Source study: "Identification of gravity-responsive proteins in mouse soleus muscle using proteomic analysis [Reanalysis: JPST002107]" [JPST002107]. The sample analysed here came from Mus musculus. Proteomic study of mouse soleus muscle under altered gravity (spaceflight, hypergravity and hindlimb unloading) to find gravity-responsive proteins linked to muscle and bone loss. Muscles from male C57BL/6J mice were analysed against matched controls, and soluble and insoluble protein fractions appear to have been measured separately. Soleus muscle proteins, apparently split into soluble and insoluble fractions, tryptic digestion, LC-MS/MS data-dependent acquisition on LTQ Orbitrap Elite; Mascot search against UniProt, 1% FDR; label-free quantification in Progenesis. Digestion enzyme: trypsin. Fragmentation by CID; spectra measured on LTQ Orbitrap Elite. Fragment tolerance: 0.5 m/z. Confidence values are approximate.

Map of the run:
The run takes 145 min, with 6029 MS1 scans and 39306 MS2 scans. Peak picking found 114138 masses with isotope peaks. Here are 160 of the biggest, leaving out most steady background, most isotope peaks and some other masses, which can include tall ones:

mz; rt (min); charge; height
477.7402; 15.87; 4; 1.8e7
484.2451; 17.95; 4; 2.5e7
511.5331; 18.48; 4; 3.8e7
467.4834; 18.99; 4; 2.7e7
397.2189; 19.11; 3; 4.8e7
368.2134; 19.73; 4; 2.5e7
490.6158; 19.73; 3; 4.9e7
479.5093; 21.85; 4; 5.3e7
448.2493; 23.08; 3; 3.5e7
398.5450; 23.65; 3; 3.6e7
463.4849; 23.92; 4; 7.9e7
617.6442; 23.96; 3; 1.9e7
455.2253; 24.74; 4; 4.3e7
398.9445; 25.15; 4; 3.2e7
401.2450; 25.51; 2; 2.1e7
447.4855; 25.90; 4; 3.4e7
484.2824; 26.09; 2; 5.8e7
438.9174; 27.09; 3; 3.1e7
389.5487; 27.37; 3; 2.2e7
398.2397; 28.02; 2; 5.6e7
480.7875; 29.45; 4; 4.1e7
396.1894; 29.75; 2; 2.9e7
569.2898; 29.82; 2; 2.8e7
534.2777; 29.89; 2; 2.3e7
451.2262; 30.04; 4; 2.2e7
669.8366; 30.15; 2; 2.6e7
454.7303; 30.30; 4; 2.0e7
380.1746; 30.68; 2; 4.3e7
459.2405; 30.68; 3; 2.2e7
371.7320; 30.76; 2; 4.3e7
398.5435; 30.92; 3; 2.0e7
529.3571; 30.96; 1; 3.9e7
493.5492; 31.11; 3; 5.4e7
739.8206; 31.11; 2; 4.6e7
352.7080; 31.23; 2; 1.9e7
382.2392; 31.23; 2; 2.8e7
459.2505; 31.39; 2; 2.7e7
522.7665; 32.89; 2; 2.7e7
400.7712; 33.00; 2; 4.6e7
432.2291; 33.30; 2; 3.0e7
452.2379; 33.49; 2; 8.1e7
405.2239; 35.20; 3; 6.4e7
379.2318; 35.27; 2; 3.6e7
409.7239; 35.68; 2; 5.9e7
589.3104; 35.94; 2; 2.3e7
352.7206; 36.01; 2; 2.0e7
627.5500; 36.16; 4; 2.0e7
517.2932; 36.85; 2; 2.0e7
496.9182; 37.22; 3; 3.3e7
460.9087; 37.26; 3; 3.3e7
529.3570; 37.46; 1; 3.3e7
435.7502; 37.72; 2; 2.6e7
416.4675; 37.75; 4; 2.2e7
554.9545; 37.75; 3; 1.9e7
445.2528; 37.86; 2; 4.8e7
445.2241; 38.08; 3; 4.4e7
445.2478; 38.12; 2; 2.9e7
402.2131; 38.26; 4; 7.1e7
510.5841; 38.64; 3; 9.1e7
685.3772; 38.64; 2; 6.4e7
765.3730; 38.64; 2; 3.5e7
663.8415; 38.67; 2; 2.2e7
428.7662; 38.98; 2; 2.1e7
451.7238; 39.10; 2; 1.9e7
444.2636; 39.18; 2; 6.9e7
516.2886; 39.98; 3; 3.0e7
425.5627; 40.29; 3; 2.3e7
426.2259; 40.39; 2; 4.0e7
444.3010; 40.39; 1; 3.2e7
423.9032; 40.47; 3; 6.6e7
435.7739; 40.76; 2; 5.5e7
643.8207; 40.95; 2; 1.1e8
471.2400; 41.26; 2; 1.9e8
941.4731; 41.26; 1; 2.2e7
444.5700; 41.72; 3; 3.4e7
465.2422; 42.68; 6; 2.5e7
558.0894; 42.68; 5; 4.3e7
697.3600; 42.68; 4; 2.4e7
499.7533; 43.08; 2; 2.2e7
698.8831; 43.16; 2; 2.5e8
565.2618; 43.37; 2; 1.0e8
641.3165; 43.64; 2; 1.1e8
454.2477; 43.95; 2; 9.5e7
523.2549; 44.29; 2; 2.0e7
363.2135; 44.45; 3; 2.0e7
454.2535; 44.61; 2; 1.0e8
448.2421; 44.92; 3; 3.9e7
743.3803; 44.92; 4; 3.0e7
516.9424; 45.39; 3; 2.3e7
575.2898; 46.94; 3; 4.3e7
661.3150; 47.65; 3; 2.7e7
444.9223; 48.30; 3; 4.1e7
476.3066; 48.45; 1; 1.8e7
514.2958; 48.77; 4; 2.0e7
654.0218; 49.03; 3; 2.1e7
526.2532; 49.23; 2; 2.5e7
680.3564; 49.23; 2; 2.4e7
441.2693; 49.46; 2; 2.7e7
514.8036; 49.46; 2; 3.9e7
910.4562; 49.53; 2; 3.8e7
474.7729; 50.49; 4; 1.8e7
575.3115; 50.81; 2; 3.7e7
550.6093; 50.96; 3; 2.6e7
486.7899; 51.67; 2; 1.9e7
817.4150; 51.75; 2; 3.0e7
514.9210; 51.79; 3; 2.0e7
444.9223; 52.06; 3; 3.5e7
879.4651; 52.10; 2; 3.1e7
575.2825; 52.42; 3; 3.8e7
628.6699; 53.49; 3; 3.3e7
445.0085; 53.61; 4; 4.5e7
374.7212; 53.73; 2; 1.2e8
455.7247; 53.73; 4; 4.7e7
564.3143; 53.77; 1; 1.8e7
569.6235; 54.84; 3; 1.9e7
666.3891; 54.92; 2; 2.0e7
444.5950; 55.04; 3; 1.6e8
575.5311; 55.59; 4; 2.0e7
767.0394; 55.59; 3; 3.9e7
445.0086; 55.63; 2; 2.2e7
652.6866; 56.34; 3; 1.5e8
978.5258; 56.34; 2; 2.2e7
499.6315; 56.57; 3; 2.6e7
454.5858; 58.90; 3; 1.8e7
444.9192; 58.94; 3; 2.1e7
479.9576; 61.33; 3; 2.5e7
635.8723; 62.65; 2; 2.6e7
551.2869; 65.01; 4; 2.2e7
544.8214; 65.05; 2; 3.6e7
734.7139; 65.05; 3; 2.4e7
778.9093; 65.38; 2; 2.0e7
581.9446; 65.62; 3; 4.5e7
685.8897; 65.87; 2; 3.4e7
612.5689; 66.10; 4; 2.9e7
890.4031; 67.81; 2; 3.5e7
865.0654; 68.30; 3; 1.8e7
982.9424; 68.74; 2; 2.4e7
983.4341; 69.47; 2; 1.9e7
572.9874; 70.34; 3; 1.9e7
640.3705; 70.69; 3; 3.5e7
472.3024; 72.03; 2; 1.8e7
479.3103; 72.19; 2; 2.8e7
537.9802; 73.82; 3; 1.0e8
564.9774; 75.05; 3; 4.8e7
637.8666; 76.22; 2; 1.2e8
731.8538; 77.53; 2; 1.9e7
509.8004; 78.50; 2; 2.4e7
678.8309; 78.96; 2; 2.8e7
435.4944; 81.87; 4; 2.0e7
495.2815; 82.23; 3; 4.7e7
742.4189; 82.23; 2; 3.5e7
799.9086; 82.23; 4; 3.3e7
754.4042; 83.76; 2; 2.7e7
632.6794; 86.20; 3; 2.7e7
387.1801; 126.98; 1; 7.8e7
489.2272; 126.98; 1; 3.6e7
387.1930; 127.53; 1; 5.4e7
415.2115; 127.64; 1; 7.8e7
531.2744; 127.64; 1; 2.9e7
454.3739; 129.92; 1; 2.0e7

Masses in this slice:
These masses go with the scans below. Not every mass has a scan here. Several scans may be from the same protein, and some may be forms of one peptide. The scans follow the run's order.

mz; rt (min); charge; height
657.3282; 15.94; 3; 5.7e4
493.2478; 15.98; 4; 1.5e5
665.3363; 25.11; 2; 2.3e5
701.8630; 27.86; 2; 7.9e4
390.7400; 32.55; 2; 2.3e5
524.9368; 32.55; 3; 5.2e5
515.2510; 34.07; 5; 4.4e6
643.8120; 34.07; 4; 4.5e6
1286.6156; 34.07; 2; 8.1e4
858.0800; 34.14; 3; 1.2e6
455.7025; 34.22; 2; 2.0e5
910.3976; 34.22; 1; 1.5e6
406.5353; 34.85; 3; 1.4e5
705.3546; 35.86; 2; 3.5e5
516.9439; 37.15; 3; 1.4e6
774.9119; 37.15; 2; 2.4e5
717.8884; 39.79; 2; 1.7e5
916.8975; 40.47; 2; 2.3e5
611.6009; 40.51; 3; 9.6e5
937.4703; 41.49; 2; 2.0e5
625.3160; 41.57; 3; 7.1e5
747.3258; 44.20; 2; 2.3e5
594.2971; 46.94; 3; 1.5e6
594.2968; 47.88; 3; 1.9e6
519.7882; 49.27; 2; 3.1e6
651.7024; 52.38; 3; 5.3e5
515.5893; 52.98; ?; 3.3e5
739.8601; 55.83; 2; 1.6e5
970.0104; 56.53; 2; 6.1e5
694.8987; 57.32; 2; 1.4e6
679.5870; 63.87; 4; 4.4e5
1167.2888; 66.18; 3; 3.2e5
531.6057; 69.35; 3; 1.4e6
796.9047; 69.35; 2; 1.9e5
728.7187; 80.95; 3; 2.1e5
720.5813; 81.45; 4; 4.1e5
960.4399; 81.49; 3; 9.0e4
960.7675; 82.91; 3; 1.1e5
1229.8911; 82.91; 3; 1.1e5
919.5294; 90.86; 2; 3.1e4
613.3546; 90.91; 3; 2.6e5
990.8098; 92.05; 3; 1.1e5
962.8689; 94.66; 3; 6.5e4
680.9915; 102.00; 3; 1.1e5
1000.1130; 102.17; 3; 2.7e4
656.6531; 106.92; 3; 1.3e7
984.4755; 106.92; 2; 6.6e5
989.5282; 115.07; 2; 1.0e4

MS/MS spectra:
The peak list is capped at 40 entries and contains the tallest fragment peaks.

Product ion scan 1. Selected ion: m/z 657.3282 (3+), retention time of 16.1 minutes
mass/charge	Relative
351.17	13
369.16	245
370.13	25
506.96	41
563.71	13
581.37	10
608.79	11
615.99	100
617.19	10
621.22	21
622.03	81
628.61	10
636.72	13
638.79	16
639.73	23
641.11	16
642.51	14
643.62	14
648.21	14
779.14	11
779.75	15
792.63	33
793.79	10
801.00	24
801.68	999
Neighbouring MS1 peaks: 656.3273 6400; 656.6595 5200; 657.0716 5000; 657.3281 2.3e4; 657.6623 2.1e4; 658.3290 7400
Candidate: TRRPKEEDTSAGTGDPPR
Chance of being right: 90%
Protein: Ubiquitin carboxyl-terminal hydrolase 5 (Usp5, P56399)
Fragment matches:
- y3+, 369.16
- b5+, 639.73
- b8++, 506.96
- b15++, 801.68
- b15-H2O++, 792.63
- y3+ isotope, 370.13

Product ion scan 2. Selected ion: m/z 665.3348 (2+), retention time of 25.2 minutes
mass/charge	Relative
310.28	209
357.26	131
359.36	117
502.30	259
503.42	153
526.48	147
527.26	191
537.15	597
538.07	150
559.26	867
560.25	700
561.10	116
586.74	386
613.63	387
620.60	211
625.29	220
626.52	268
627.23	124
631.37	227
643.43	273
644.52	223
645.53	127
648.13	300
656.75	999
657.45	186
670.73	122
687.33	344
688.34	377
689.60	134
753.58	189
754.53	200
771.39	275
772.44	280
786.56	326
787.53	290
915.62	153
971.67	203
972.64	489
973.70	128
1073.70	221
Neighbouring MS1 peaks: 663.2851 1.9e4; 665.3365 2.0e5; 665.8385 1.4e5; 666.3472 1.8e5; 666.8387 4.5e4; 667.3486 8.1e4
Candidate: GTVTGQVQGPEEK
Chance of being right: 99%
Protein: Acylphosphatase-2 (Acyp2, P56375)
Fragment matches:
- y4+, 502.30
- y5+, 559.26
- y6+, 687.33
- y7+, 786.56
- y9+, 971.67
- y10++, 537.15
- y11++, 586.74
- b4+, 359.36
- b7+, 643.43
- b8+, 771.39
- b6-NH3+, 527.26
- b7-H2O+, 625.29
- b8-H2O+, 753.58
- b8-NH3+, 754.53
- p-H2O++, 656.75

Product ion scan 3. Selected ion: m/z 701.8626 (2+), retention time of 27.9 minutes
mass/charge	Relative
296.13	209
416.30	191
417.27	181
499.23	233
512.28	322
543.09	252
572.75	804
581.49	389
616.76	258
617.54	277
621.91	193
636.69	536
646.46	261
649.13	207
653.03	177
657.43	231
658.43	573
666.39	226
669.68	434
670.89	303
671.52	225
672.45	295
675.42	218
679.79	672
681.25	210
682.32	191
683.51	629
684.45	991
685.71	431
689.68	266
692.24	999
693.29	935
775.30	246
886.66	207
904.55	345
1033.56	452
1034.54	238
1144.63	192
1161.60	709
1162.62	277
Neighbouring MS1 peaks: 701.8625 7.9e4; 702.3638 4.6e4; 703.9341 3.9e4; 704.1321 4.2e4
Candidate: [Carbamidomethyl]-LAQEEETEKLR
Chance of being right: 75%
Protein: Ankyrin repeat domain-containing protein 2 (Ankrd2, Q9WV06), if the peptide is right
Fragment matches:
- y3+, 416.30
- y5+, 646.46
- y7+, 904.55
- y8+, 1033.56
- y9+, 1161.60
- y9++, 581.49
- y10++, 616.76
- b4+, 499.23
- y9-NH3+, 1144.63
- y8+ isotope, 1034.54
- y9+ isotope, 1162.62

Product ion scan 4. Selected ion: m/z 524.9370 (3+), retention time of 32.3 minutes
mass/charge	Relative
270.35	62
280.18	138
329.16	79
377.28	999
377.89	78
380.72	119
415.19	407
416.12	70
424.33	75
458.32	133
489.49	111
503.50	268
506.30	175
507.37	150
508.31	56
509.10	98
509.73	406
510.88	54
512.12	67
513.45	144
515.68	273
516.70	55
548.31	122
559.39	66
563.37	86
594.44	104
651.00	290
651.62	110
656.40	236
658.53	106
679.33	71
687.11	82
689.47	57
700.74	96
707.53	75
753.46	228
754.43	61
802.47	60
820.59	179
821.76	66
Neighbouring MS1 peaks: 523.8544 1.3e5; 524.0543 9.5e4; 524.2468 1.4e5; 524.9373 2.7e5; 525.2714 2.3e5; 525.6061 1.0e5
Candidate: [Carbamidomethyl]-SIKGYTLPPHC[Carbamidomethyl]SR
Chance of being right: 45%
Could also be: SIK[Carbamidomethyl]GYTLPPHC[Carbamidomethyl]SR 25%
The site of the modification is ambiguous.
Protein: Creatine kinase M-type (Ckm, P07310), if the peptide is right
Fragment matches (top candidate):
- y4+, 559.39
- y4++, 280.18
- y5+, 656.40
- y6+, 753.46
- y6++, 377.28
- y10++, 594.44
- y11++, 658.53
- b6+, 707.53
- b7+, 820.59
- b6-H2O+, 689.47
- b7-H2O+, 802.47
- y6+ isotope, 754.43
- b7+ isotope, 821.76

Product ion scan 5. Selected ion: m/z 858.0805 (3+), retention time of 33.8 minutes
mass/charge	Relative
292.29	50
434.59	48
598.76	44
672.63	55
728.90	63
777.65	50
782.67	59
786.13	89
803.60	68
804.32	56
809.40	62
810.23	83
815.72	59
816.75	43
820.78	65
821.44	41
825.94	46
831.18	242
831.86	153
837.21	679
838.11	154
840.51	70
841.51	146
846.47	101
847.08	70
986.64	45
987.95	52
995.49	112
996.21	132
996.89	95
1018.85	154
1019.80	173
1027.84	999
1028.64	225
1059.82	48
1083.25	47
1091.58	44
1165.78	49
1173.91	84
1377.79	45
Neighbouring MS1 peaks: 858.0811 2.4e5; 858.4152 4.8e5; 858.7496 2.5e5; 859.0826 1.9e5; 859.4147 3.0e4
Candidate: LNYKPQEEYPDLSKHNNHM[Oxidation]AK
Chance of being right: 90%
Protein: Creatine kinase M-type (Ckm, P07310)
Fragment matches:
- y8+, 995.49
- y13++, 786.13
- y17++, 1027.84
- y18++, 1091.58
- y19+++, 782.67
- b9+, 1165.78
- b11+, 1377.79
- y14-H2O++, 841.51
- y17-H2O++ or y17-NH3++, 1018.85

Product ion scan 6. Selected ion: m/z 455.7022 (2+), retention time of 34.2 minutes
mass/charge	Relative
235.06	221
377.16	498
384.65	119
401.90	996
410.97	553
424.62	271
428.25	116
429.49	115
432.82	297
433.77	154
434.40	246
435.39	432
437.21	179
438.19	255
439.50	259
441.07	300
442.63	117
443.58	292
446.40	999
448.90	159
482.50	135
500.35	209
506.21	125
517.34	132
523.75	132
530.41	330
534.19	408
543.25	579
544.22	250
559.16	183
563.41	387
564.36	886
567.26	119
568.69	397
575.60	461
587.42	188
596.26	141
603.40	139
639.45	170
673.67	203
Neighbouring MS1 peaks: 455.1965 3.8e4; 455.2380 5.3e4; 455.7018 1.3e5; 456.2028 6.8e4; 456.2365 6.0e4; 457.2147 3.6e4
Candidate: C[Pyro-carbamidomethyl]QYVTEK
Chance of being right: 90%
Protein: Fructose-bisphosphate aldolase A (Aldoa, P05064) (or a close relative)
Fragment matches:
- y3+, 377.16
- y5+, 639.45
- b4+, 534.19
- p-H2O++, 446.40

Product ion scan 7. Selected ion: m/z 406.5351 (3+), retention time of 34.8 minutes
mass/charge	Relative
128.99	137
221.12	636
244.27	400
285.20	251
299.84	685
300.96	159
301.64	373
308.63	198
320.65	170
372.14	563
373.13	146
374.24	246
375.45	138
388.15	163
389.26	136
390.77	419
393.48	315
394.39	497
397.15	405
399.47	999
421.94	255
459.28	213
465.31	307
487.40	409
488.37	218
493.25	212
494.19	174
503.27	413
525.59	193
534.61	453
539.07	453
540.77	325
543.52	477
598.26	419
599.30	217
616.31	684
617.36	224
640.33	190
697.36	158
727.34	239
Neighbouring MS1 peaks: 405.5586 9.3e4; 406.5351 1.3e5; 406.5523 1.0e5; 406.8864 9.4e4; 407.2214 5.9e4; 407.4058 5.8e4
Candidate: WTQGELEAQR
Chance of being right: 90%
Fragment matches:
- y3+, 374.24
- y4+, 503.27
- y5+, 616.31
- y5++, 308.63
- b5++, 301.64
- y2-H2O+, 285.20
- b6-H2O+, 697.36
- a3+, 388.15
- y5+ isotope, 617.36

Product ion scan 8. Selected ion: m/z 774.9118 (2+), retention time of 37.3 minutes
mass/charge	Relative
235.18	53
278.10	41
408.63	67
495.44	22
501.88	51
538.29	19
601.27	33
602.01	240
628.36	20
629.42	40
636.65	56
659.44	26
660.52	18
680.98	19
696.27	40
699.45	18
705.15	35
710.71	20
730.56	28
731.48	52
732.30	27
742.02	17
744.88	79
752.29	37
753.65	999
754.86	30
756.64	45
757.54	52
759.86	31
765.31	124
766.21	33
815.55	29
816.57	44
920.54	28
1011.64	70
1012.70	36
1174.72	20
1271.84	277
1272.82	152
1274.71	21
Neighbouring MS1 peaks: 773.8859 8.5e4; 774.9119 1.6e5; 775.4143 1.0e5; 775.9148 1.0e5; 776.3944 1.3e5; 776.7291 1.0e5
Candidate: [Carbamyl]-PHPYPALTPEQKK
Chance of being right: 85%
Protein: Fructose-bisphosphate aldolase A (Aldoa, P05064)
Fragment matches:
- y5+, 629.42
- y6+, 730.56
- y9+, 1011.64
- y10+, 1174.72
- y11+, 1271.84
- y11++, 636.65
- y12++, 705.15
- b2+, 278.10
- b4+, 538.29
- b8+, 920.54
- b11+, 1274.71
- y9+ isotope, 1012.70
- y11+ isotope, 1272.82

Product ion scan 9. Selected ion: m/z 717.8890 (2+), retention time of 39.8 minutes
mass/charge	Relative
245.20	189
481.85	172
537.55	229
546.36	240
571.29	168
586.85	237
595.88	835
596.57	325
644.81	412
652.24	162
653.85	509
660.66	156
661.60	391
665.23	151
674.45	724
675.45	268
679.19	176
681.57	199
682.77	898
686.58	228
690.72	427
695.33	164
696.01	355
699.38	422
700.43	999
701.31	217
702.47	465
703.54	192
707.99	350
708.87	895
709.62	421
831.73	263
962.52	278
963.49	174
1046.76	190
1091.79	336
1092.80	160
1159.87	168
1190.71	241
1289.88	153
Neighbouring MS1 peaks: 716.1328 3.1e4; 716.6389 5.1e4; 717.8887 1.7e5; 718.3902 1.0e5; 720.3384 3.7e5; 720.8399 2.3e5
Candidate: LMVEMEK[Carbamidomethyl]KLEK
Chance of being right: 35%
Could also be: LMVEMEKK[Carbamidomethyl]LEK 35%
The site of the modification is ambiguous.
Protein: Creatine kinase M-type (Ckm, P07310), if the peptide is right
Fragment matches (top candidate):
- y5+, 702.47
- y6+, 831.73
- y7+, 962.52
- y7++, 481.85
- y8+, 1091.79
- y8++, 546.36
- y9+, 1190.71
- y9++, 595.88
- y10++, 661.60
- b2+, 245.20
- b8+, 1046.76
- b9+, 1159.87
- b10++, 644.81
- y8-H2O++, 537.55
- y9-H2O++, 586.85
- p-H2O++, 708.87
- y5+ isotope, 703.54
- y7+ isotope, 963.49
- y8+ isotope, 1092.80

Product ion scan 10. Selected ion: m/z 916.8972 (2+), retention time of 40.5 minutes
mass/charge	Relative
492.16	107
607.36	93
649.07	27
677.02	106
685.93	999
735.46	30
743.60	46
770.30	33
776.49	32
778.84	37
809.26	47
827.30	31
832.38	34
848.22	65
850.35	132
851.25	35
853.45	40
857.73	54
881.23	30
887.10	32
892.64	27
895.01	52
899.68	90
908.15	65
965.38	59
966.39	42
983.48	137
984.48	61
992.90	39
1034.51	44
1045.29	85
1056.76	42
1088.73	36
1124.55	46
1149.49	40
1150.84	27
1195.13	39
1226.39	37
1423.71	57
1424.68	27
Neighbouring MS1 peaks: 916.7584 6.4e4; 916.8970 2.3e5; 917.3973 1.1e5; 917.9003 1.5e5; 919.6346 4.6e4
Candidate: YLADGGSADTC[Carbamidomethyl]DEFRR
Chance of being right: 90%
Protein: Ankyrin repeat domain-containing protein 2 (Ankrd2, Q9WV06)
Fragment matches:
- y4+, 607.36
- y7+, 983.48
- y12++, 685.93
- y14++, 778.84
- b8+, 735.46
- b9+, 850.35
- b12+, 1226.39
- y7-H2O+, 965.38
- y12-H2O++, 677.02
- b9-H2O+, 832.38
- a5+, 492.16
- p-H2O++, 908.15
- b9+ isotope, 851.25
- y7+ isotope, 984.48

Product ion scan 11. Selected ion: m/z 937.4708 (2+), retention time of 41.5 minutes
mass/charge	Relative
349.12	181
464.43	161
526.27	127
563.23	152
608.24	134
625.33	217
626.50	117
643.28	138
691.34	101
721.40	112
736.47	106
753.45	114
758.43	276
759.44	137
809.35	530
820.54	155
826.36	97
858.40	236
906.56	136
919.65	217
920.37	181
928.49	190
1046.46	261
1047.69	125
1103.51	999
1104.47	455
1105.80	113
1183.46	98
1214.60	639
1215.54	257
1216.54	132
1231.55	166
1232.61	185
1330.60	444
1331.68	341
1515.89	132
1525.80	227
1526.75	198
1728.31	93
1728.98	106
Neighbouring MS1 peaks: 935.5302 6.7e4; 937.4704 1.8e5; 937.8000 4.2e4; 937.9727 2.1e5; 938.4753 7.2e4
Relative to scan 2, this peptide measures about 544.27 Da heavier. Recurring here: scan 2's b7+. Moved by the same mass: scan 2's y4+ to 1046.46 (y9+ here), y5+ to 1103.51 (y10+ here), y6+ to 1231.55 (y11+ here), y7+ to 1330.60 (y12+ here), y9+ to 1515.89 (y14+ here).
Candidate: GTVTGQVQGPEEKVDAMK
Chance of being right: 99%
Protein: Acylphosphatase-2 (Acyp2, P56375)
Fragment matches:
- y3+, 349.12
- y5+, 563.23
- y6+, 691.34
- y7+, 820.54
- y9+, 1046.46
- y10+, 1103.51
- y11+, 1231.55
- y12+, 1330.60
- y14+, 1515.89
- y14++, 758.43
- y15++, 809.35
- y16++, 858.40
- b7+, 643.28
- b12+, 1183.46
- b15+, 1525.80
- y11-NH3+, 1214.60
- b6-H2O+, 526.27
- b7-H2O+, 625.33
- b8-H2O+, 753.45
- p-H2O++, 928.49
- b7-H2O+ isotope, 626.50
- y10+ isotope, 1104.47
- y11-NH3+ isotope, 1215.54
- y12+ isotope, 1331.68
- b15+ isotope, 1526.75

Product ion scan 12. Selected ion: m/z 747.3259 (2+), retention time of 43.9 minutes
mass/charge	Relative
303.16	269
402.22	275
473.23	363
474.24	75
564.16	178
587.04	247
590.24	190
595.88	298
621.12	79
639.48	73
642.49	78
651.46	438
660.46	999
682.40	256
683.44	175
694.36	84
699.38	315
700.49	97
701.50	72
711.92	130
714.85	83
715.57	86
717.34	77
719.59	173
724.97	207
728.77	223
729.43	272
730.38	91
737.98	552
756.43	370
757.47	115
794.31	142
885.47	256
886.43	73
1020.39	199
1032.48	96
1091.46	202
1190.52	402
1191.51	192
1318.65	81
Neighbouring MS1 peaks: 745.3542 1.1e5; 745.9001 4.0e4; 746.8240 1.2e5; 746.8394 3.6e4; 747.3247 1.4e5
Candidate: [Carbamyl]-MEGTM[Oxidation]EGPEAVQR
Chance of being right: 80%
Protein: Ankyrin repeat domain-containing protein 2 (Ankrd2, A0A494B9J0), if the peptide is right
Fragment matches:
- y2+, 303.16
- y3+, 402.22
- y4+, 473.23
- y6+, 699.38
- y7+, 756.43
- y8+, 885.47
- y9+, 1032.48
- y11+, 1190.52
- y11++, 595.88
- y12++, 660.46
- y6-NH3+, 682.40
- y12-H2O++, 651.46
- p-H2O++, 737.98
- y4+ isotope, 474.24
- y6+ isotope, 700.49
- y7+ isotope, 757.47
- y8+ isotope, 886.43

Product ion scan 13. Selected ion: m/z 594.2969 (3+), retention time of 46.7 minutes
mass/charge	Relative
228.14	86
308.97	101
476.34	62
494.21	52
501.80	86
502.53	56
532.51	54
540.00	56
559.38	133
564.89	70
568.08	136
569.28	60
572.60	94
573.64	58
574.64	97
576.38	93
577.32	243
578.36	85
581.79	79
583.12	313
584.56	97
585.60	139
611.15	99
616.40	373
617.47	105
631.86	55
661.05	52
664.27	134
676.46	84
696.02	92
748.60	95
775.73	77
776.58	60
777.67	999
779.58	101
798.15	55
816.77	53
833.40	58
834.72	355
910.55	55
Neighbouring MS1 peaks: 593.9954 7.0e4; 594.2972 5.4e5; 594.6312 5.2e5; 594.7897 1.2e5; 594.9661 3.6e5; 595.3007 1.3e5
Candidate: LNYKPQEEYPD[Carbamidomethyl]LSK
Chance of being right: 55%
Could also be: LNYKPQEEYPDLSK[Carbamidomethyl] 15%
The site of the modification is ambiguous.
Protein: Creatine kinase M-type (Ckm, P07310), if the peptide is right
Fragment matches (top candidate):
- y6+, 779.58
- y11++, 696.02
- y12++, 777.67
- y13++, 834.72
- b2+, 228.14
- b8++, 501.80
- b5++ or y5++, 308.97
- y9++ or b9++, 583.12
- y5+ or b5+, 616.40

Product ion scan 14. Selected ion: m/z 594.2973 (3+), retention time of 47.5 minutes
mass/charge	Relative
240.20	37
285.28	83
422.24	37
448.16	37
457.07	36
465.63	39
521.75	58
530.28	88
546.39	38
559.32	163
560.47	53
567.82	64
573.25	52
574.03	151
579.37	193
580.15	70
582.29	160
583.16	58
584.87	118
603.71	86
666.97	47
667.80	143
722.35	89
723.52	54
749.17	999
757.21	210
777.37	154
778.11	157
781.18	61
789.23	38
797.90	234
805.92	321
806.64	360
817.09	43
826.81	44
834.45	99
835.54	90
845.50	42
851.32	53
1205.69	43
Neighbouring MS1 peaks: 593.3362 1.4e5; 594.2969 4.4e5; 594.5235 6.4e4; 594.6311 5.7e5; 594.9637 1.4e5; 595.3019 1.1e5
Candidate: [Carbamidomethyl]-LNYKPQEEYPDLSK
Chance of being right: 80%
Protein: Creatine kinase M-type (Ckm, P07310), if the peptide is right
Fragment matches:
- y5+, 559.32
- y6+, 722.35
- y7+, 851.32
- y10+, 1205.69
- y10++, 603.71
- y11++, 667.80
- y12++, 749.17
- y13++, 805.92
- b2+, 285.28
- b3+, 448.16
- b7++, 465.63
- b8++, 530.28
- y7-NH3+, 834.45
- y5+ isotope, 560.47
- y6+ isotope, 723.52

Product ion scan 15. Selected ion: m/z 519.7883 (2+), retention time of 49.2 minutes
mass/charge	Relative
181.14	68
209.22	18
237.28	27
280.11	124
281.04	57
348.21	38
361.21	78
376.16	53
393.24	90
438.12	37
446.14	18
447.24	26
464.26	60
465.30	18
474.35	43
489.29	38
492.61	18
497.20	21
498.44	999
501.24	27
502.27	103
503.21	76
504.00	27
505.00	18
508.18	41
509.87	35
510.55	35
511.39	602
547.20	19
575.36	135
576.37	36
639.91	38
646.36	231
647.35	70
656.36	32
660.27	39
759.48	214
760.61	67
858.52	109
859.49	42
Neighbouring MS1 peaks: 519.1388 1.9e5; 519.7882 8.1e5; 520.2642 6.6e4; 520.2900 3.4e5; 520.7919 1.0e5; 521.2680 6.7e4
Candidate: [Carbamyl]-HVLATLGER
Chance of being right: 90%
Protein: Myosin light chain 3 (Myl3, P09542)
Fragment matches:
- y3+, 361.21
- y4+, 474.35
- y5+, 575.36
- y6+, 646.36
- y7+, 759.48
- y8+, 858.52
- b1+, 181.14
- b2+, 280.11
- b3+, 393.24
- b4+, 464.26
- b4+ isotope, 465.30
- y5+ isotope, 576.37
- y6+ isotope, 647.35
- y7+ isotope, 760.61
- y8+ isotope, 859.49

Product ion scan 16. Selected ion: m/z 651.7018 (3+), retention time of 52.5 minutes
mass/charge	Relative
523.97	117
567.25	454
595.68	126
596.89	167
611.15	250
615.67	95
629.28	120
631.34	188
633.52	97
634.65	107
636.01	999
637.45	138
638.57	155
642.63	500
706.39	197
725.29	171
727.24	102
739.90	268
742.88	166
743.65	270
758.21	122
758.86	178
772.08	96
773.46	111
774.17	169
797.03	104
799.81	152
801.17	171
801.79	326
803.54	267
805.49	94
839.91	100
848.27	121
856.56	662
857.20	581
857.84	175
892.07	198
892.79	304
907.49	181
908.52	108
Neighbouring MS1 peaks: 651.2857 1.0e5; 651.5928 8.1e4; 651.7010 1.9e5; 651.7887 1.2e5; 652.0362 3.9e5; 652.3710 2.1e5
Candidate: [Carbamidomethyl]-LANLSKHPKFEEILTR
Chance of being right: 80%
Protein: Creatine kinase M-type (Ckm, P07310), if the peptide is right
Fragment matches:
- y5+, 631.34
- y7+, 907.49
- y9++, 567.25
- y12++, 742.88
- y14++, 856.56
- y15++, 892.07
- b9++, 523.97
- y7+ isotope, 908.52

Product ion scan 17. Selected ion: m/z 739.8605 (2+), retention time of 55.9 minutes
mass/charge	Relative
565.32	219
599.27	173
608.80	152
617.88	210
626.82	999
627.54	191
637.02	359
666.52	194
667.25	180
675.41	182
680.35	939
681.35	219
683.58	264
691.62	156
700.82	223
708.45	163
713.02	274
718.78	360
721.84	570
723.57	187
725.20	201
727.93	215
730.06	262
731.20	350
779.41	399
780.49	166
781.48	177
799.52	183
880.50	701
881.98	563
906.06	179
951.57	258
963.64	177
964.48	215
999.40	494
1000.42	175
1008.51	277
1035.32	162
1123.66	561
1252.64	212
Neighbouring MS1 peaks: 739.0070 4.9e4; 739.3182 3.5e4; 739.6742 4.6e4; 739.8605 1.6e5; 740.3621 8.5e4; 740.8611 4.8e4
Candidate: LLEN[Deamidated]GATVDFQDR
Chance of being right: 99%
Protein: Ankyrin repeat domain-containing protein 2 (Ankrd2, Q9WV06)
Fragment matches:
- y4+, 565.32
- y5+, 680.35
- y6+, 779.41
- y7+, 880.50
- y8+, 951.57
- y9+, 1008.51
- y10+, 1123.66
- y11+, 1252.64
- y11++, 626.82
- y12++, 683.58
- b6+, 599.27
- b8+, 799.52
- b8-H2O+, 781.48
- p-H2O++, 731.20
- y5+ isotope, 681.35
- y6+ isotope, 780.49

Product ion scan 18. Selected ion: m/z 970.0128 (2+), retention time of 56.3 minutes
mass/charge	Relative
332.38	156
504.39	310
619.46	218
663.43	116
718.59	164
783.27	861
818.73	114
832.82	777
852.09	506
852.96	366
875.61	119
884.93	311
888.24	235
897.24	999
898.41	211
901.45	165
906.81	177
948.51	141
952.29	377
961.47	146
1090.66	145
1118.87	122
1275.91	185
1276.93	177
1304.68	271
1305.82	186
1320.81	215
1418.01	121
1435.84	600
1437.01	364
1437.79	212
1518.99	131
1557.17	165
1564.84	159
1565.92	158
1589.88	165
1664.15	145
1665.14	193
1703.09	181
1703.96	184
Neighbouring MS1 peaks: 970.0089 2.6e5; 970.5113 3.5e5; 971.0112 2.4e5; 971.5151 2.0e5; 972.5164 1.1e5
Candidate: HVLATLGERLTEDEVEK
Chance of being right: 99%
Protein: Myosin light chain 3 (Myl3, P09542)
Fragment matches:
- y4+, 504.39
- y5+, 619.46
- y11+, 1304.68
- y13+, 1518.99
- y14+, 1589.88
- y15+, 1703.09
- y15++, 852.09
- y16++, 901.45
- b10+, 1090.66
- b12+, 1320.81
- b13+, 1435.84
- b13++, 718.59
- b14+, 1564.84
- b14++, 783.27
- b15++, 832.82
- b16++, 897.24
- b3-H2O+, 332.38
- y11+ isotope, 1305.82
- b13+ isotope, 1437.01
- b14+ isotope, 1565.92
- y15+ isotope, 1703.96

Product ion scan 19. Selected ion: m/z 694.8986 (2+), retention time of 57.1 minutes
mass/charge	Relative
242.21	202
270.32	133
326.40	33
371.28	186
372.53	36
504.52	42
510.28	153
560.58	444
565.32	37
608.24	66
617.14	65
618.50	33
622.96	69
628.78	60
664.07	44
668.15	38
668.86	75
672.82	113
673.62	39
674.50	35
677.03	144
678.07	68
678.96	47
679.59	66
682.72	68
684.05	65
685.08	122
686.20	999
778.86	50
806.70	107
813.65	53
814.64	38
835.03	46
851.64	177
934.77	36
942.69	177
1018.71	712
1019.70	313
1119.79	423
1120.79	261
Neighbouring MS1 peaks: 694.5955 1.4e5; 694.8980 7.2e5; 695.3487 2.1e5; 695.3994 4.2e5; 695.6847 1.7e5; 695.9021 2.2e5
Candidate: [Carbamidomethyl]-VLTPDLYNKLR
Chance of being right: 65%
Protein: Creatine kinase M-type (Ckm, P07310), if the peptide is right
Fragment matches:
- y6+, 806.70
- y8+, 1018.71
- y8++, 510.28
- y9+, 1119.79
- y9++, 560.58
- y10++, 617.14
- b2+, 270.32
- b3+, 371.28
- b5-H2O+, 565.32
- a2+, 242.21
- p-H2O++, 686.20
- y8+ isotope, 1019.70
- y9+ isotope, 1120.79

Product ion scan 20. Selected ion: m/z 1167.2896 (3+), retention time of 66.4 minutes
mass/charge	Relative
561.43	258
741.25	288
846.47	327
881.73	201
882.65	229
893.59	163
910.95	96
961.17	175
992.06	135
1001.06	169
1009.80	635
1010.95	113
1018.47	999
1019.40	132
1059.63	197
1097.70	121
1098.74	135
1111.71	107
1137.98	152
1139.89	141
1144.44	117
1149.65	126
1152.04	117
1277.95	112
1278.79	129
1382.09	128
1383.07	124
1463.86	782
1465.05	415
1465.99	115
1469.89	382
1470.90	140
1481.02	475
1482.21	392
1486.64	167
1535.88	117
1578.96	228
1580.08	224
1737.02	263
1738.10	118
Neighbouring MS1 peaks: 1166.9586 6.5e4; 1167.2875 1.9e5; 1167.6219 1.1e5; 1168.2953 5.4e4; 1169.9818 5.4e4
Candidate: IIYFVTMTKPRFPPLISINENDPDLMN[Ammonia-loss]PIK
Chance of being right: 25%
Could also be: IIYFVTMTKPRFPPLISINEN[Ammonia-loss]DPDLMNPIK 5%
The site of the modification is ambiguous.
Protein: NADH-ubiquinone oxidoreductase chain 5 (Mtnd5, P03921), if the peptide is right
Fragment matches (top candidate):
- y24++, 1382.09
- b9+, 1097.70
- b14++, 846.47
- b18++, 1059.63
- a12+, 1469.89

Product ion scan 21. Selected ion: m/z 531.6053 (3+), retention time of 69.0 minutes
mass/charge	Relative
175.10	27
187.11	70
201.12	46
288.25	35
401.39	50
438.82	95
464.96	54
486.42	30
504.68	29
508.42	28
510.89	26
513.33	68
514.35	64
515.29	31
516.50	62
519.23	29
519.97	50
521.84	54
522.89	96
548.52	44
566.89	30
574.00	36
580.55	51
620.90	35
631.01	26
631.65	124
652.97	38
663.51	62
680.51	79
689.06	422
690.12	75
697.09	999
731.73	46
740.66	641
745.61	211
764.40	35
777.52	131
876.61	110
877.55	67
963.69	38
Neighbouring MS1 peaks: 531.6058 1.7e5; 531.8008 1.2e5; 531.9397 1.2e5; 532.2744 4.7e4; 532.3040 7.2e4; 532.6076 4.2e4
Candidate: LSMDMLVLEEEKR
Chance of being right: 99%
Protein: Ankyrin repeat domain-containing protein 2 (Ankrd2, Q9WV06)
Fragment matches:
- y1+, 175.10
- y9++, 574.00
- y10++, 631.65
- y11++, 697.09
- y12++, 740.66
- b2+, 201.12

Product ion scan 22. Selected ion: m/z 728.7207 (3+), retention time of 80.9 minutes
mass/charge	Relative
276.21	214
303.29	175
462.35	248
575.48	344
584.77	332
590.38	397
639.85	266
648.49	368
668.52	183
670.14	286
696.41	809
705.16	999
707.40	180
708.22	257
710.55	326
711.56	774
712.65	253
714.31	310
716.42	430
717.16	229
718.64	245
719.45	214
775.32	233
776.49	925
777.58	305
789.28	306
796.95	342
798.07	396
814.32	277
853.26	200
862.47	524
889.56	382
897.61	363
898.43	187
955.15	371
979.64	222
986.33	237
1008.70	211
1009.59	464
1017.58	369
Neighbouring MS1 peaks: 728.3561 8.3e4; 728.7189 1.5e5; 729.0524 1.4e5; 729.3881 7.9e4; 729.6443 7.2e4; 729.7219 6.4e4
Candidate: [Carbamidomethyl]-NLAGKTPTDLVQLWQADTR
Chance of being right: 20%
Could also be: NLAGK[Carbamidomethyl]TPTDLVQLWQADTR 10%
The site of the modification is ambiguous.
Protein: Ankyrin repeat domain-containing protein 2 (Ankrd2, Q9WV06), if the peptide is right
Fragment matches (top candidate):
- y2+, 276.21
- y4+, 462.35
- y5+, 590.38
- y6+, 776.49
- y7+, 889.56
- y8+, 1017.58
- b11++, 584.77
- b12++, 648.49
- b13++, 705.16
- b14++, 798.07
- b16++, 897.61
- b17++, 955.15
- b15-H2O++, 853.26
- y6+ isotope, 777.58

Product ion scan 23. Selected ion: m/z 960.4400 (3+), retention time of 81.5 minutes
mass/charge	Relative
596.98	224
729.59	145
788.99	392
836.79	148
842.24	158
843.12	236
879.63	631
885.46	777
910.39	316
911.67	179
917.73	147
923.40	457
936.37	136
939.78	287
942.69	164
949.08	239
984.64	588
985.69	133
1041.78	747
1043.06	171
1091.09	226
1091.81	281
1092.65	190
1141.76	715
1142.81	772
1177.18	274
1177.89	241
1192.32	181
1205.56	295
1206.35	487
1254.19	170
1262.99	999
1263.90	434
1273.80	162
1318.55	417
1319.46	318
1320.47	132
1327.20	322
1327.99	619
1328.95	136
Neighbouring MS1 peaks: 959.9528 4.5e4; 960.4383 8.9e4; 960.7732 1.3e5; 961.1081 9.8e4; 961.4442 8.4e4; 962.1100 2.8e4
Candidate: LLENGATVDFQDRLDC[Carbamidomethyl]TAMHWAC[Carbamidomethyl]R
Chance of being right: 90%
Protein: Ankyrin repeat domain-containing protein 2 (Ankrd2, Q9WV06)
Fragment matches:
- y9+, 1192.32
- y9++, 596.98
- y12++, 788.99
- y14++, 910.39
- y16++, 1041.78
- y17++, 1091.09
- y18++, 1141.76
- y19++, 1177.18
- y20++, 1205.56
- y21++, 1262.99
- y22++, 1327.20
- y21+++ or y6-H2O+, 842.24
- y22+++ or a9+, 885.46

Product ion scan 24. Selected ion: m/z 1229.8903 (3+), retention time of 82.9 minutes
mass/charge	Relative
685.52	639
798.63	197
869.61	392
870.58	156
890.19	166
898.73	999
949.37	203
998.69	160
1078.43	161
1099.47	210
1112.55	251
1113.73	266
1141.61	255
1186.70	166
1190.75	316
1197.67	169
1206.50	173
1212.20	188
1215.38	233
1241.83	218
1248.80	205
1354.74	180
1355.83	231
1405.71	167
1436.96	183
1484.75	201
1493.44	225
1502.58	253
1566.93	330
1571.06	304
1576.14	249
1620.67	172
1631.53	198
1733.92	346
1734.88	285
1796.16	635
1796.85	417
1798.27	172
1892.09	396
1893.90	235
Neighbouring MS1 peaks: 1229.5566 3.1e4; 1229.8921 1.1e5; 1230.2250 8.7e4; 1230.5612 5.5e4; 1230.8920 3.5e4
Candidate: TFHEASEDC[Carbamidomethyl]ISQGGTLGTPQSELENEALFEYAR picked at isotope +1
Chance of being right: 80%
Could also be: TFHEASEDC[Carbamidomethyl]ISQGGTLGTPQ[Deamidated]SELENEALFEYAR 5%
The 1 Da shift has two readings: isotope or deamidation.
Protein: Tetranectin (Clec3b, P43025)
Fragment matches (top candidate):
- y5+, 685.52
- y6+, 798.63
- y7+, 869.61
- y8+, 998.69
- y9+, 1112.55
- y10+, 1241.83
- y11+, 1354.74
- y13+, 1571.06
- y15+, 1796.16
- y15++, 898.73
- y16++, 949.37
- b10+, 1190.75
- b12+, 1405.71
- b15+, 1620.67
- b16+, 1733.92
- b18+, 1892.09
- y7+ isotope, 870.58
- b16+ isotope, 1734.88

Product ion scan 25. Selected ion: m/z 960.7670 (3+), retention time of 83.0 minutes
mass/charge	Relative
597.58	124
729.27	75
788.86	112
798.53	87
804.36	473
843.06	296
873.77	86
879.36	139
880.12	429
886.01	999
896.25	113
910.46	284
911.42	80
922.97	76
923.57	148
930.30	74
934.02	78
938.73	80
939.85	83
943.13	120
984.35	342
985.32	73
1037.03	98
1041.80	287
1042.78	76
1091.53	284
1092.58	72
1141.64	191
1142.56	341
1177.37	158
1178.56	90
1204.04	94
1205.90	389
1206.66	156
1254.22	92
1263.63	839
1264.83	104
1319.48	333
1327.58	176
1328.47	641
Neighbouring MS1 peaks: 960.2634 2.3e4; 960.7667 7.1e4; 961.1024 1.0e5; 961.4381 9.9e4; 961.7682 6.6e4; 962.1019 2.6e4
Candidate: LLENGATVDFQ[Deamidated]DRLDC[Carbamidomethyl]TAMHWAC[Carbamidomethyl]R
Chance of being right: 25%
Could also be: LLEN[Deamidated]GATVDFQDRLDC[Carbamidomethyl]TAMHWAC[Carbamidomethyl]R 5%
The site of the modification is ambiguous.
Protein: Ankyrin repeat domain-containing protein 2 (Ankrd2, Q9WV06), if the peptide is right
Fragment matches (top candidate):
- y5+, 729.27
- y12++, 788.86
- y15++, 984.35
- y16++, 1041.80
- y17++, 1091.53
- y19++, 1177.37
- y20++, 1205.90
- y20+++, 804.36
- y22++, 1327.58
- b8+, 798.53
- y21-H2O++, 1254.22

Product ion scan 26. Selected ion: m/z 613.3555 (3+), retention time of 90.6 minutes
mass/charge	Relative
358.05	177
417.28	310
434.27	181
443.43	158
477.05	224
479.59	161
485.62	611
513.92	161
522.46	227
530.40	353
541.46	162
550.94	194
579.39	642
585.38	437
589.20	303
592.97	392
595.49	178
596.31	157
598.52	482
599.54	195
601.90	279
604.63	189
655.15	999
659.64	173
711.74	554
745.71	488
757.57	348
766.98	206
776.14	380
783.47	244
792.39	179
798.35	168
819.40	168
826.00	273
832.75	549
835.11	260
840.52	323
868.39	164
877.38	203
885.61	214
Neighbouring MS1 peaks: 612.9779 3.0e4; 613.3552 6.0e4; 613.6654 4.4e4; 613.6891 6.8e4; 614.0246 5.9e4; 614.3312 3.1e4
Candidate: REIIDVGGIQNLIELR
Chance of being right: 99%
Protein: Ankyrin repeat domain-containing protein 2 (Ankrd2, Q9WV06)
Fragment matches:
- y3+, 417.28
- y4+, 530.40
- y6+, 757.57
- y7+, 885.61
- y7++, 443.43
- b7+, 783.47
- b8+, 840.52
- b10++, 541.46
- b11++, 598.52
- b12++, 655.15
- b13++, 711.74
- b14++, 776.14
- b15++, 832.75
- b14-H2O++, 766.98

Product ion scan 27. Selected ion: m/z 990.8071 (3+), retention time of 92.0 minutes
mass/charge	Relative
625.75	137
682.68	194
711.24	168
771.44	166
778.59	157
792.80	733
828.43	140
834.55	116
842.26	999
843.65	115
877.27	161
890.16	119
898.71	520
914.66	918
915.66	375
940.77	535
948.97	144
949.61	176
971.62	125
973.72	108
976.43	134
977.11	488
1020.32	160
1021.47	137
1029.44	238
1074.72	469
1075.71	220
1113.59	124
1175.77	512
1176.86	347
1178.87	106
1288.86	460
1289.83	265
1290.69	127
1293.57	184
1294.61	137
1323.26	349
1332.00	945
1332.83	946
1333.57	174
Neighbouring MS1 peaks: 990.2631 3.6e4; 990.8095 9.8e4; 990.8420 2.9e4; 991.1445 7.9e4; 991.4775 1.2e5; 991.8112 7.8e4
Candidate: [Carbamyl]-AGHPFMWNEHLGYVLTC[Carbamidomethyl]PSNLGTGLR
Chance of being right: 25%
Protein: Creatine kinase M-type (Ckm, P07310), if the peptide is right
Fragment matches:
- y9+, 914.66
- y10+, 1074.72
- y11+, 1175.77
- y12+, 1288.86
- y23++, 1332.00
- b9+, 1113.59
- b11++, 682.68
- b12++, 711.24
- b13++, 792.80
- b14++, 842.26
- b15++, 898.71
- b16++, 948.97
- b17++, 1029.44
- b17-H2O++, 1020.32
- y9+ isotope, 915.66
- y10+ isotope, 1075.71
- y11+ isotope, 1176.86
- y12+ isotope, 1289.83

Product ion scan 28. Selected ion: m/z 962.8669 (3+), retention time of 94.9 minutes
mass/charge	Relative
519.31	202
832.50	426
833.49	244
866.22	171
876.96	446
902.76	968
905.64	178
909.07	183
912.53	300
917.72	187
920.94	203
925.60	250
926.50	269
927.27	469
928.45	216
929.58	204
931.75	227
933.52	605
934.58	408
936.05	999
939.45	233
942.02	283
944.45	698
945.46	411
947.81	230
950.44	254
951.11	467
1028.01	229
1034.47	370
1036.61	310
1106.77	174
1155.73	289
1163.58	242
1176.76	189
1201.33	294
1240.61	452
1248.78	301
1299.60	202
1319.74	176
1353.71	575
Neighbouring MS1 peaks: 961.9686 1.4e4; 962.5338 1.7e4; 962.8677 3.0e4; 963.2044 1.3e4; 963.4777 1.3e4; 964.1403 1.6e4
Candidate: TLKELGLVDGQELAVADVTTPQTVLFK picked at isotope +1
Chance of being right: 85%
Protein: NEDD8-activating enzyme E1 catalytic subunit (Uba3, Q8C878)
Fragment matches:
- y7+, 832.50
- y8+, 933.52
- y9+, 1034.47
- y11+, 1248.78
- y12+, 1319.74
- b17++, 876.96
- b18++, 926.50
- b20++, 1028.01
- b24++, 1240.61
- b18-H2O++, 917.72
- y7+ isotope, 833.49
- y8+ isotope, 934.58

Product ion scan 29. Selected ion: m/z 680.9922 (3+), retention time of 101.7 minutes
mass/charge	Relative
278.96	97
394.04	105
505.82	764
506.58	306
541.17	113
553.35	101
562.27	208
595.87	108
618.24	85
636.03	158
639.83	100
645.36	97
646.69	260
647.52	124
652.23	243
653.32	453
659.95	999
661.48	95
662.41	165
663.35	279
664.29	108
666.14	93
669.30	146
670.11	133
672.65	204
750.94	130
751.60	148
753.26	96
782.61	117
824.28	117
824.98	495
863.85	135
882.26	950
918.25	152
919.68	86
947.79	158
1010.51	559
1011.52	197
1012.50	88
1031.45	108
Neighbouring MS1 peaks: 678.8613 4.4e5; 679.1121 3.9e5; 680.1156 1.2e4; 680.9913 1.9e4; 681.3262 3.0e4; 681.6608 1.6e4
Candidate: M[Oxidation]MDFETFLPMLQH[Carbamidomethyl]ISK
Chance of being right: 35%
Could also be: MM[Oxidation]DFETFLPMLQH[Carbamidomethyl]ISK 25%; M[Oxidation]MDFETFLPMLQHISK[Carbamidomethyl] 5%
The site of the modification is ambiguous.
Protein: Myosin light chain 3 (Myl3, P09542), if the peptide is right
Fragment matches (top candidate):
- y5+, 669.30
- y8+, 1010.51
- y8++, 505.82
- y9++, 562.27
- y10++, 636.03
- y13++, 824.28
- y14++, 882.26
- b2+, 278.96
- b3+, 394.04
- b7+, 918.25
- b8+, 1031.45
- y9-H2O++, 553.35
- b6-H2O+, 753.26
- b4+ or y4+, 541.17
- b5-H2O+ or y5-NH3+, 652.23
- b12++ or y12++, 750.94
- b15++ or y15++, 947.79
- y8+ isotope, 1011.52

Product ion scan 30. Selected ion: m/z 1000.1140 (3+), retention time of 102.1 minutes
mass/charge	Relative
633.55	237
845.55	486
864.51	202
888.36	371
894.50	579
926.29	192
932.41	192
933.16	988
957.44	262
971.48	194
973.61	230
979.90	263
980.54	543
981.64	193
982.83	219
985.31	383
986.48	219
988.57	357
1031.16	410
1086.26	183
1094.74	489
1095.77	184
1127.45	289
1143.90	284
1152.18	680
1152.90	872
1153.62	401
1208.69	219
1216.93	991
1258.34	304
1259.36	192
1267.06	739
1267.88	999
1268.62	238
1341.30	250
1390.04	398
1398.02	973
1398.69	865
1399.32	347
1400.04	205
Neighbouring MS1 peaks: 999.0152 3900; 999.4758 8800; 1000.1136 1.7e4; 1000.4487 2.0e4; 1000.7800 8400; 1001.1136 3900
Candidate: no confident match

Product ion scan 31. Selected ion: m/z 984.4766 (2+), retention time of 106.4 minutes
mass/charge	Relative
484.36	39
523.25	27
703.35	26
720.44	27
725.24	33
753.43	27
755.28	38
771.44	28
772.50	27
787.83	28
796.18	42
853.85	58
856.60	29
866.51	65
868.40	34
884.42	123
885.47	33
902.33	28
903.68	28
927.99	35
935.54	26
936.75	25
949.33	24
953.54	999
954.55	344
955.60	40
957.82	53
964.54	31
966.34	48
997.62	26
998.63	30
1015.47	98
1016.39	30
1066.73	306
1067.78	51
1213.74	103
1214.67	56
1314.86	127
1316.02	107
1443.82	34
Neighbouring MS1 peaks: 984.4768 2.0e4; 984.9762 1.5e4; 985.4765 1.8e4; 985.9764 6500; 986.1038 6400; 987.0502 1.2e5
Candidate: MMDFETFLPMLQHISK
Chance of being right: 99%
Protein: Myosin light chain 3 (Myl3, P09542)
Fragment matches:
- y4+, 484.36
- y7+, 856.60
- y8+, 953.54
- y9+, 1066.73
- y10+, 1213.74
- y11+, 1314.86
- y12+, 1443.82
- y13++, 796.18
- b6+, 755.28
- b7+, 902.33
- b8+, 1015.47
- y8-H2O+, 935.54
- b7-H2O+, 884.42
- b7-H2O+ isotope, 885.47
- y8+ isotope, 954.55
- b8+ isotope, 1016.39
- y9+ isotope, 1067.78
- y10+ isotope, 1214.67
- y11+ isotope, 1316.02

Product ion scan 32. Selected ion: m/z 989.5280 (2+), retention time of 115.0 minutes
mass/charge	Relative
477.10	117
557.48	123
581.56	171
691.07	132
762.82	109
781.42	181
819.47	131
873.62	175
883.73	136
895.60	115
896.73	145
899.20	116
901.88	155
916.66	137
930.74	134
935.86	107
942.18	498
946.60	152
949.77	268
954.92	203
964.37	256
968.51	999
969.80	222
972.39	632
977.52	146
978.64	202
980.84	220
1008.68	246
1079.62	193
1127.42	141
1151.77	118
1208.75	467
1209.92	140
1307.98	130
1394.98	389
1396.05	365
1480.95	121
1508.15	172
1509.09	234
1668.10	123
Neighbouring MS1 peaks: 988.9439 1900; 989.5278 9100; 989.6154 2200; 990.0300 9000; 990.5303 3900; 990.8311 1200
Candidate: [Carbamyl]-AVEKLSVEALNSLTGEFK
Chance of being right: 60%
Could also be: AVEK[Carbamyl]LSVEALNSLTGEFK 20%
The site of the modification is ambiguous.
Protein: Creatine kinase M-type (Ckm, P07310)
Fragment matches (top candidate):
- y5+, 581.56
- y7+, 781.42
- y8+, 895.60
- y9+, 1008.68
- y10+, 1079.62
- y11+, 1208.75
- y12+, 1307.98
- y13+, 1394.98
- y14+, 1508.15
- b17++, 916.66
- b14-H2O+, 1480.95
- b16-NH3+, 1668.10
- p-H2O++, 980.84
- y11+ isotope, 1209.92
- y13+ isotope, 1396.05

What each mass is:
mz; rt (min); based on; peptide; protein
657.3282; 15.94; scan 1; TRRPKEEDTSAGTGDPPR; Usp5
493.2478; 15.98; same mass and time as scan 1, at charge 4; TRRPKEEDTSAGTGDPPR; Usp5
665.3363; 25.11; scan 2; GTVTGQVQGPEEK; Acyp2
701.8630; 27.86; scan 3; [Carbamidomethyl]-LAQEEETEKLR (uncertain); Ankrd2, if the peptide is right
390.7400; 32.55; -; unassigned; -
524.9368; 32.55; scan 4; [Carbamidomethyl]-SIKGYTLPPHC[Carbamidomethyl]SR (only a guess); Ckm, if the peptide is right
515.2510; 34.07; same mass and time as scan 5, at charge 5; LNYKPQEEYPDLSKHNNHM[Oxidation]AK; Ckm
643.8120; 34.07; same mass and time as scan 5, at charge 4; LNYKPQEEYPDLSKHNNHM[Oxidation]AK; Ckm
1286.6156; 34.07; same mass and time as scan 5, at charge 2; LNYKPQEEYPDLSKHNNHM[Oxidation]AK; Ckm
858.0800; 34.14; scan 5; LNYKPQEEYPDLSKHNNHM[Oxidation]AK; Ckm
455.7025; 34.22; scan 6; C[Pyro-carbamidomethyl]QYVTEK; Aldoa (or a close relative)
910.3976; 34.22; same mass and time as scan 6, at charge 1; C[Pyro-carbamidomethyl]QYVTEK; Aldoa (or a close relative)
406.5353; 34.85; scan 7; WTQGELEAQR; -
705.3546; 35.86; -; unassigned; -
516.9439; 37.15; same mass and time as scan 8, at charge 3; [Carbamyl]-PHPYPALTPEQKK; Aldoa
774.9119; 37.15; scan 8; [Carbamyl]-PHPYPALTPEQKK; Aldoa
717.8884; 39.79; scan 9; LMVEMEK[Carbamidomethyl]KLEK (only a guess); Ckm, if the peptide is right
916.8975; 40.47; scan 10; YLADGGSADTC[Carbamidomethyl]DEFRR; Ankrd2
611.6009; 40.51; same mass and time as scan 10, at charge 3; YLADGGSADTC[Carbamidomethyl]DEFRR; Ankrd2
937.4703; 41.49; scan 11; GTVTGQVQGPEEKVDAMK; Acyp2
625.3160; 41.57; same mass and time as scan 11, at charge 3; GTVTGQVQGPEEKVDAMK; Acyp2
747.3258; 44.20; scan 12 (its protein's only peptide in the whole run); [Carbamyl]-MEGTM[Oxidation]EGPEAVQR (uncertain); Ankrd2, if the peptide is right (rests on one peptide)
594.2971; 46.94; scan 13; LNYKPQEEYPD[Carbamidomethyl]LSK (uncertain); Ckm, if the peptide is right
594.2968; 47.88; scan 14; [Carbamidomethyl]-LNYKPQEEYPDLSK (uncertain); Ckm, if the peptide is right
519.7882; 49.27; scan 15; [Carbamyl]-HVLATLGER; Myl3
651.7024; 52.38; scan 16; [Carbamidomethyl]-LANLSKHPKFEEILTR (uncertain); Ckm, if the peptide is right
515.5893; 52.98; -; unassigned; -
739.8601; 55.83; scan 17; LLEN[Deamidated]GATVDFQDR; Ankrd2
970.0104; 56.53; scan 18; HVLATLGERLTEDEVEK; Myl3
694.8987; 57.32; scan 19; [Carbamidomethyl]-VLTPDLYNKLR (uncertain); Ckm, if the peptide is right
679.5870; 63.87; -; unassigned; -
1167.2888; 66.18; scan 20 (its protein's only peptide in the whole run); IIYFVTMTKPRFPPLISINENDPDLMN[Ammonia-loss]PIK (only a guess); Mtnd5, if the peptide is right (rests on one peptide)
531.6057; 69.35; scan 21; LSMDMLVLEEEKR; Ankrd2
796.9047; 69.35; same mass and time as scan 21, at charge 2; LSMDMLVLEEEKR; Ankrd2
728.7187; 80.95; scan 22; [Carbamidomethyl]-NLAGKTPTDLVQLWQADTR (only a guess); Ankrd2, if the peptide is right
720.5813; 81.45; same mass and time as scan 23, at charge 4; LLENGATVDFQDRLDC[Carbamidomethyl]TAMHWAC[Carbamidomethyl]R; Ankrd2
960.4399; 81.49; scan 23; LLENGATVDFQDRLDC[Carbamidomethyl]TAMHWAC[Carbamidomethyl]R; Ankrd2
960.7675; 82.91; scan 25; LLENGATVDFQ[Deamidated]DRLDC[Carbamidomethyl]TAMHWAC[Carbamidomethyl]R (only a guess); Ankrd2, if the peptide is right
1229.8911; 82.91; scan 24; TFHEASEDC[Carbamidomethyl]ISQGGTLGTPQSELENEALFEYAR picked at isotope +1 (uncertain); Clec3b
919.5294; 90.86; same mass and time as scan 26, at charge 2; REIIDVGGIQNLIELR; Ankrd2
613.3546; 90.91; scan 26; REIIDVGGIQNLIELR; Ankrd2
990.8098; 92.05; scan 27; [Carbamyl]-AGHPFMWNEHLGYVLTC[Carbamidomethyl]PSNLGTGLR (only a guess); Ckm, if the peptide is right
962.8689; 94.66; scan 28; TLKELGLVDGQELAVADVTTPQTVLFK picked at isotope +1; Uba3
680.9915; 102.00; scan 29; M[Oxidation]MDFETFLPMLQH[Carbamidomethyl]ISK (only a guess); Myl3, if the peptide is right
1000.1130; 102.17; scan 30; unassigned; -
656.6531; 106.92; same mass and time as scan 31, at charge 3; MMDFETFLPMLQHISK; Myl3
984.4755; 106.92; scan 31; MMDFETFLPMLQHISK; Myl3
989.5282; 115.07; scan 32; [Carbamyl]-AVEKLSVEALNSLTGEFK (site uncertain); Ckm

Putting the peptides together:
- Scans 2 and 11: 2 peptides of Acylphosphatase-2 (Acyp2, P56375). These scans cover residues 53-70 of its 106 residues.
- Scans 5 and 32: 2 peptides of Creatine kinase M-type (Ckm, P07310). These scans cover residues 12-32 and 153-170 of its 381 residues. Scans 4, 9, 13, 14, 16, 19 and 27 may belong here too.
- Scans 6 and 8: 2 peptides of Fructose-bisphosphate aldolase A (Aldoa, P05064). These scans cover residues 2-14 and 202-208 of its 364 residues. 1 of the peptides could also come from a close relative.
- Scans 10, 17, 21, 23 and 26: 5 peptides of Ankyrin repeat domain-containing protein 2 (Ankrd2, Q9WV06). These scans cover residues 35-47, 73-88, 136-151 and 169-192 of its 328 residues. Scans 3, 22 and 25 may belong here too.
- Scans 15, 18 and 31: 3 peptides of Myosin light chain 3 (Myl3, P09542). These scans cover residues 117-132 and 164-180 of its 204 residues. Scan 29 may belong here too.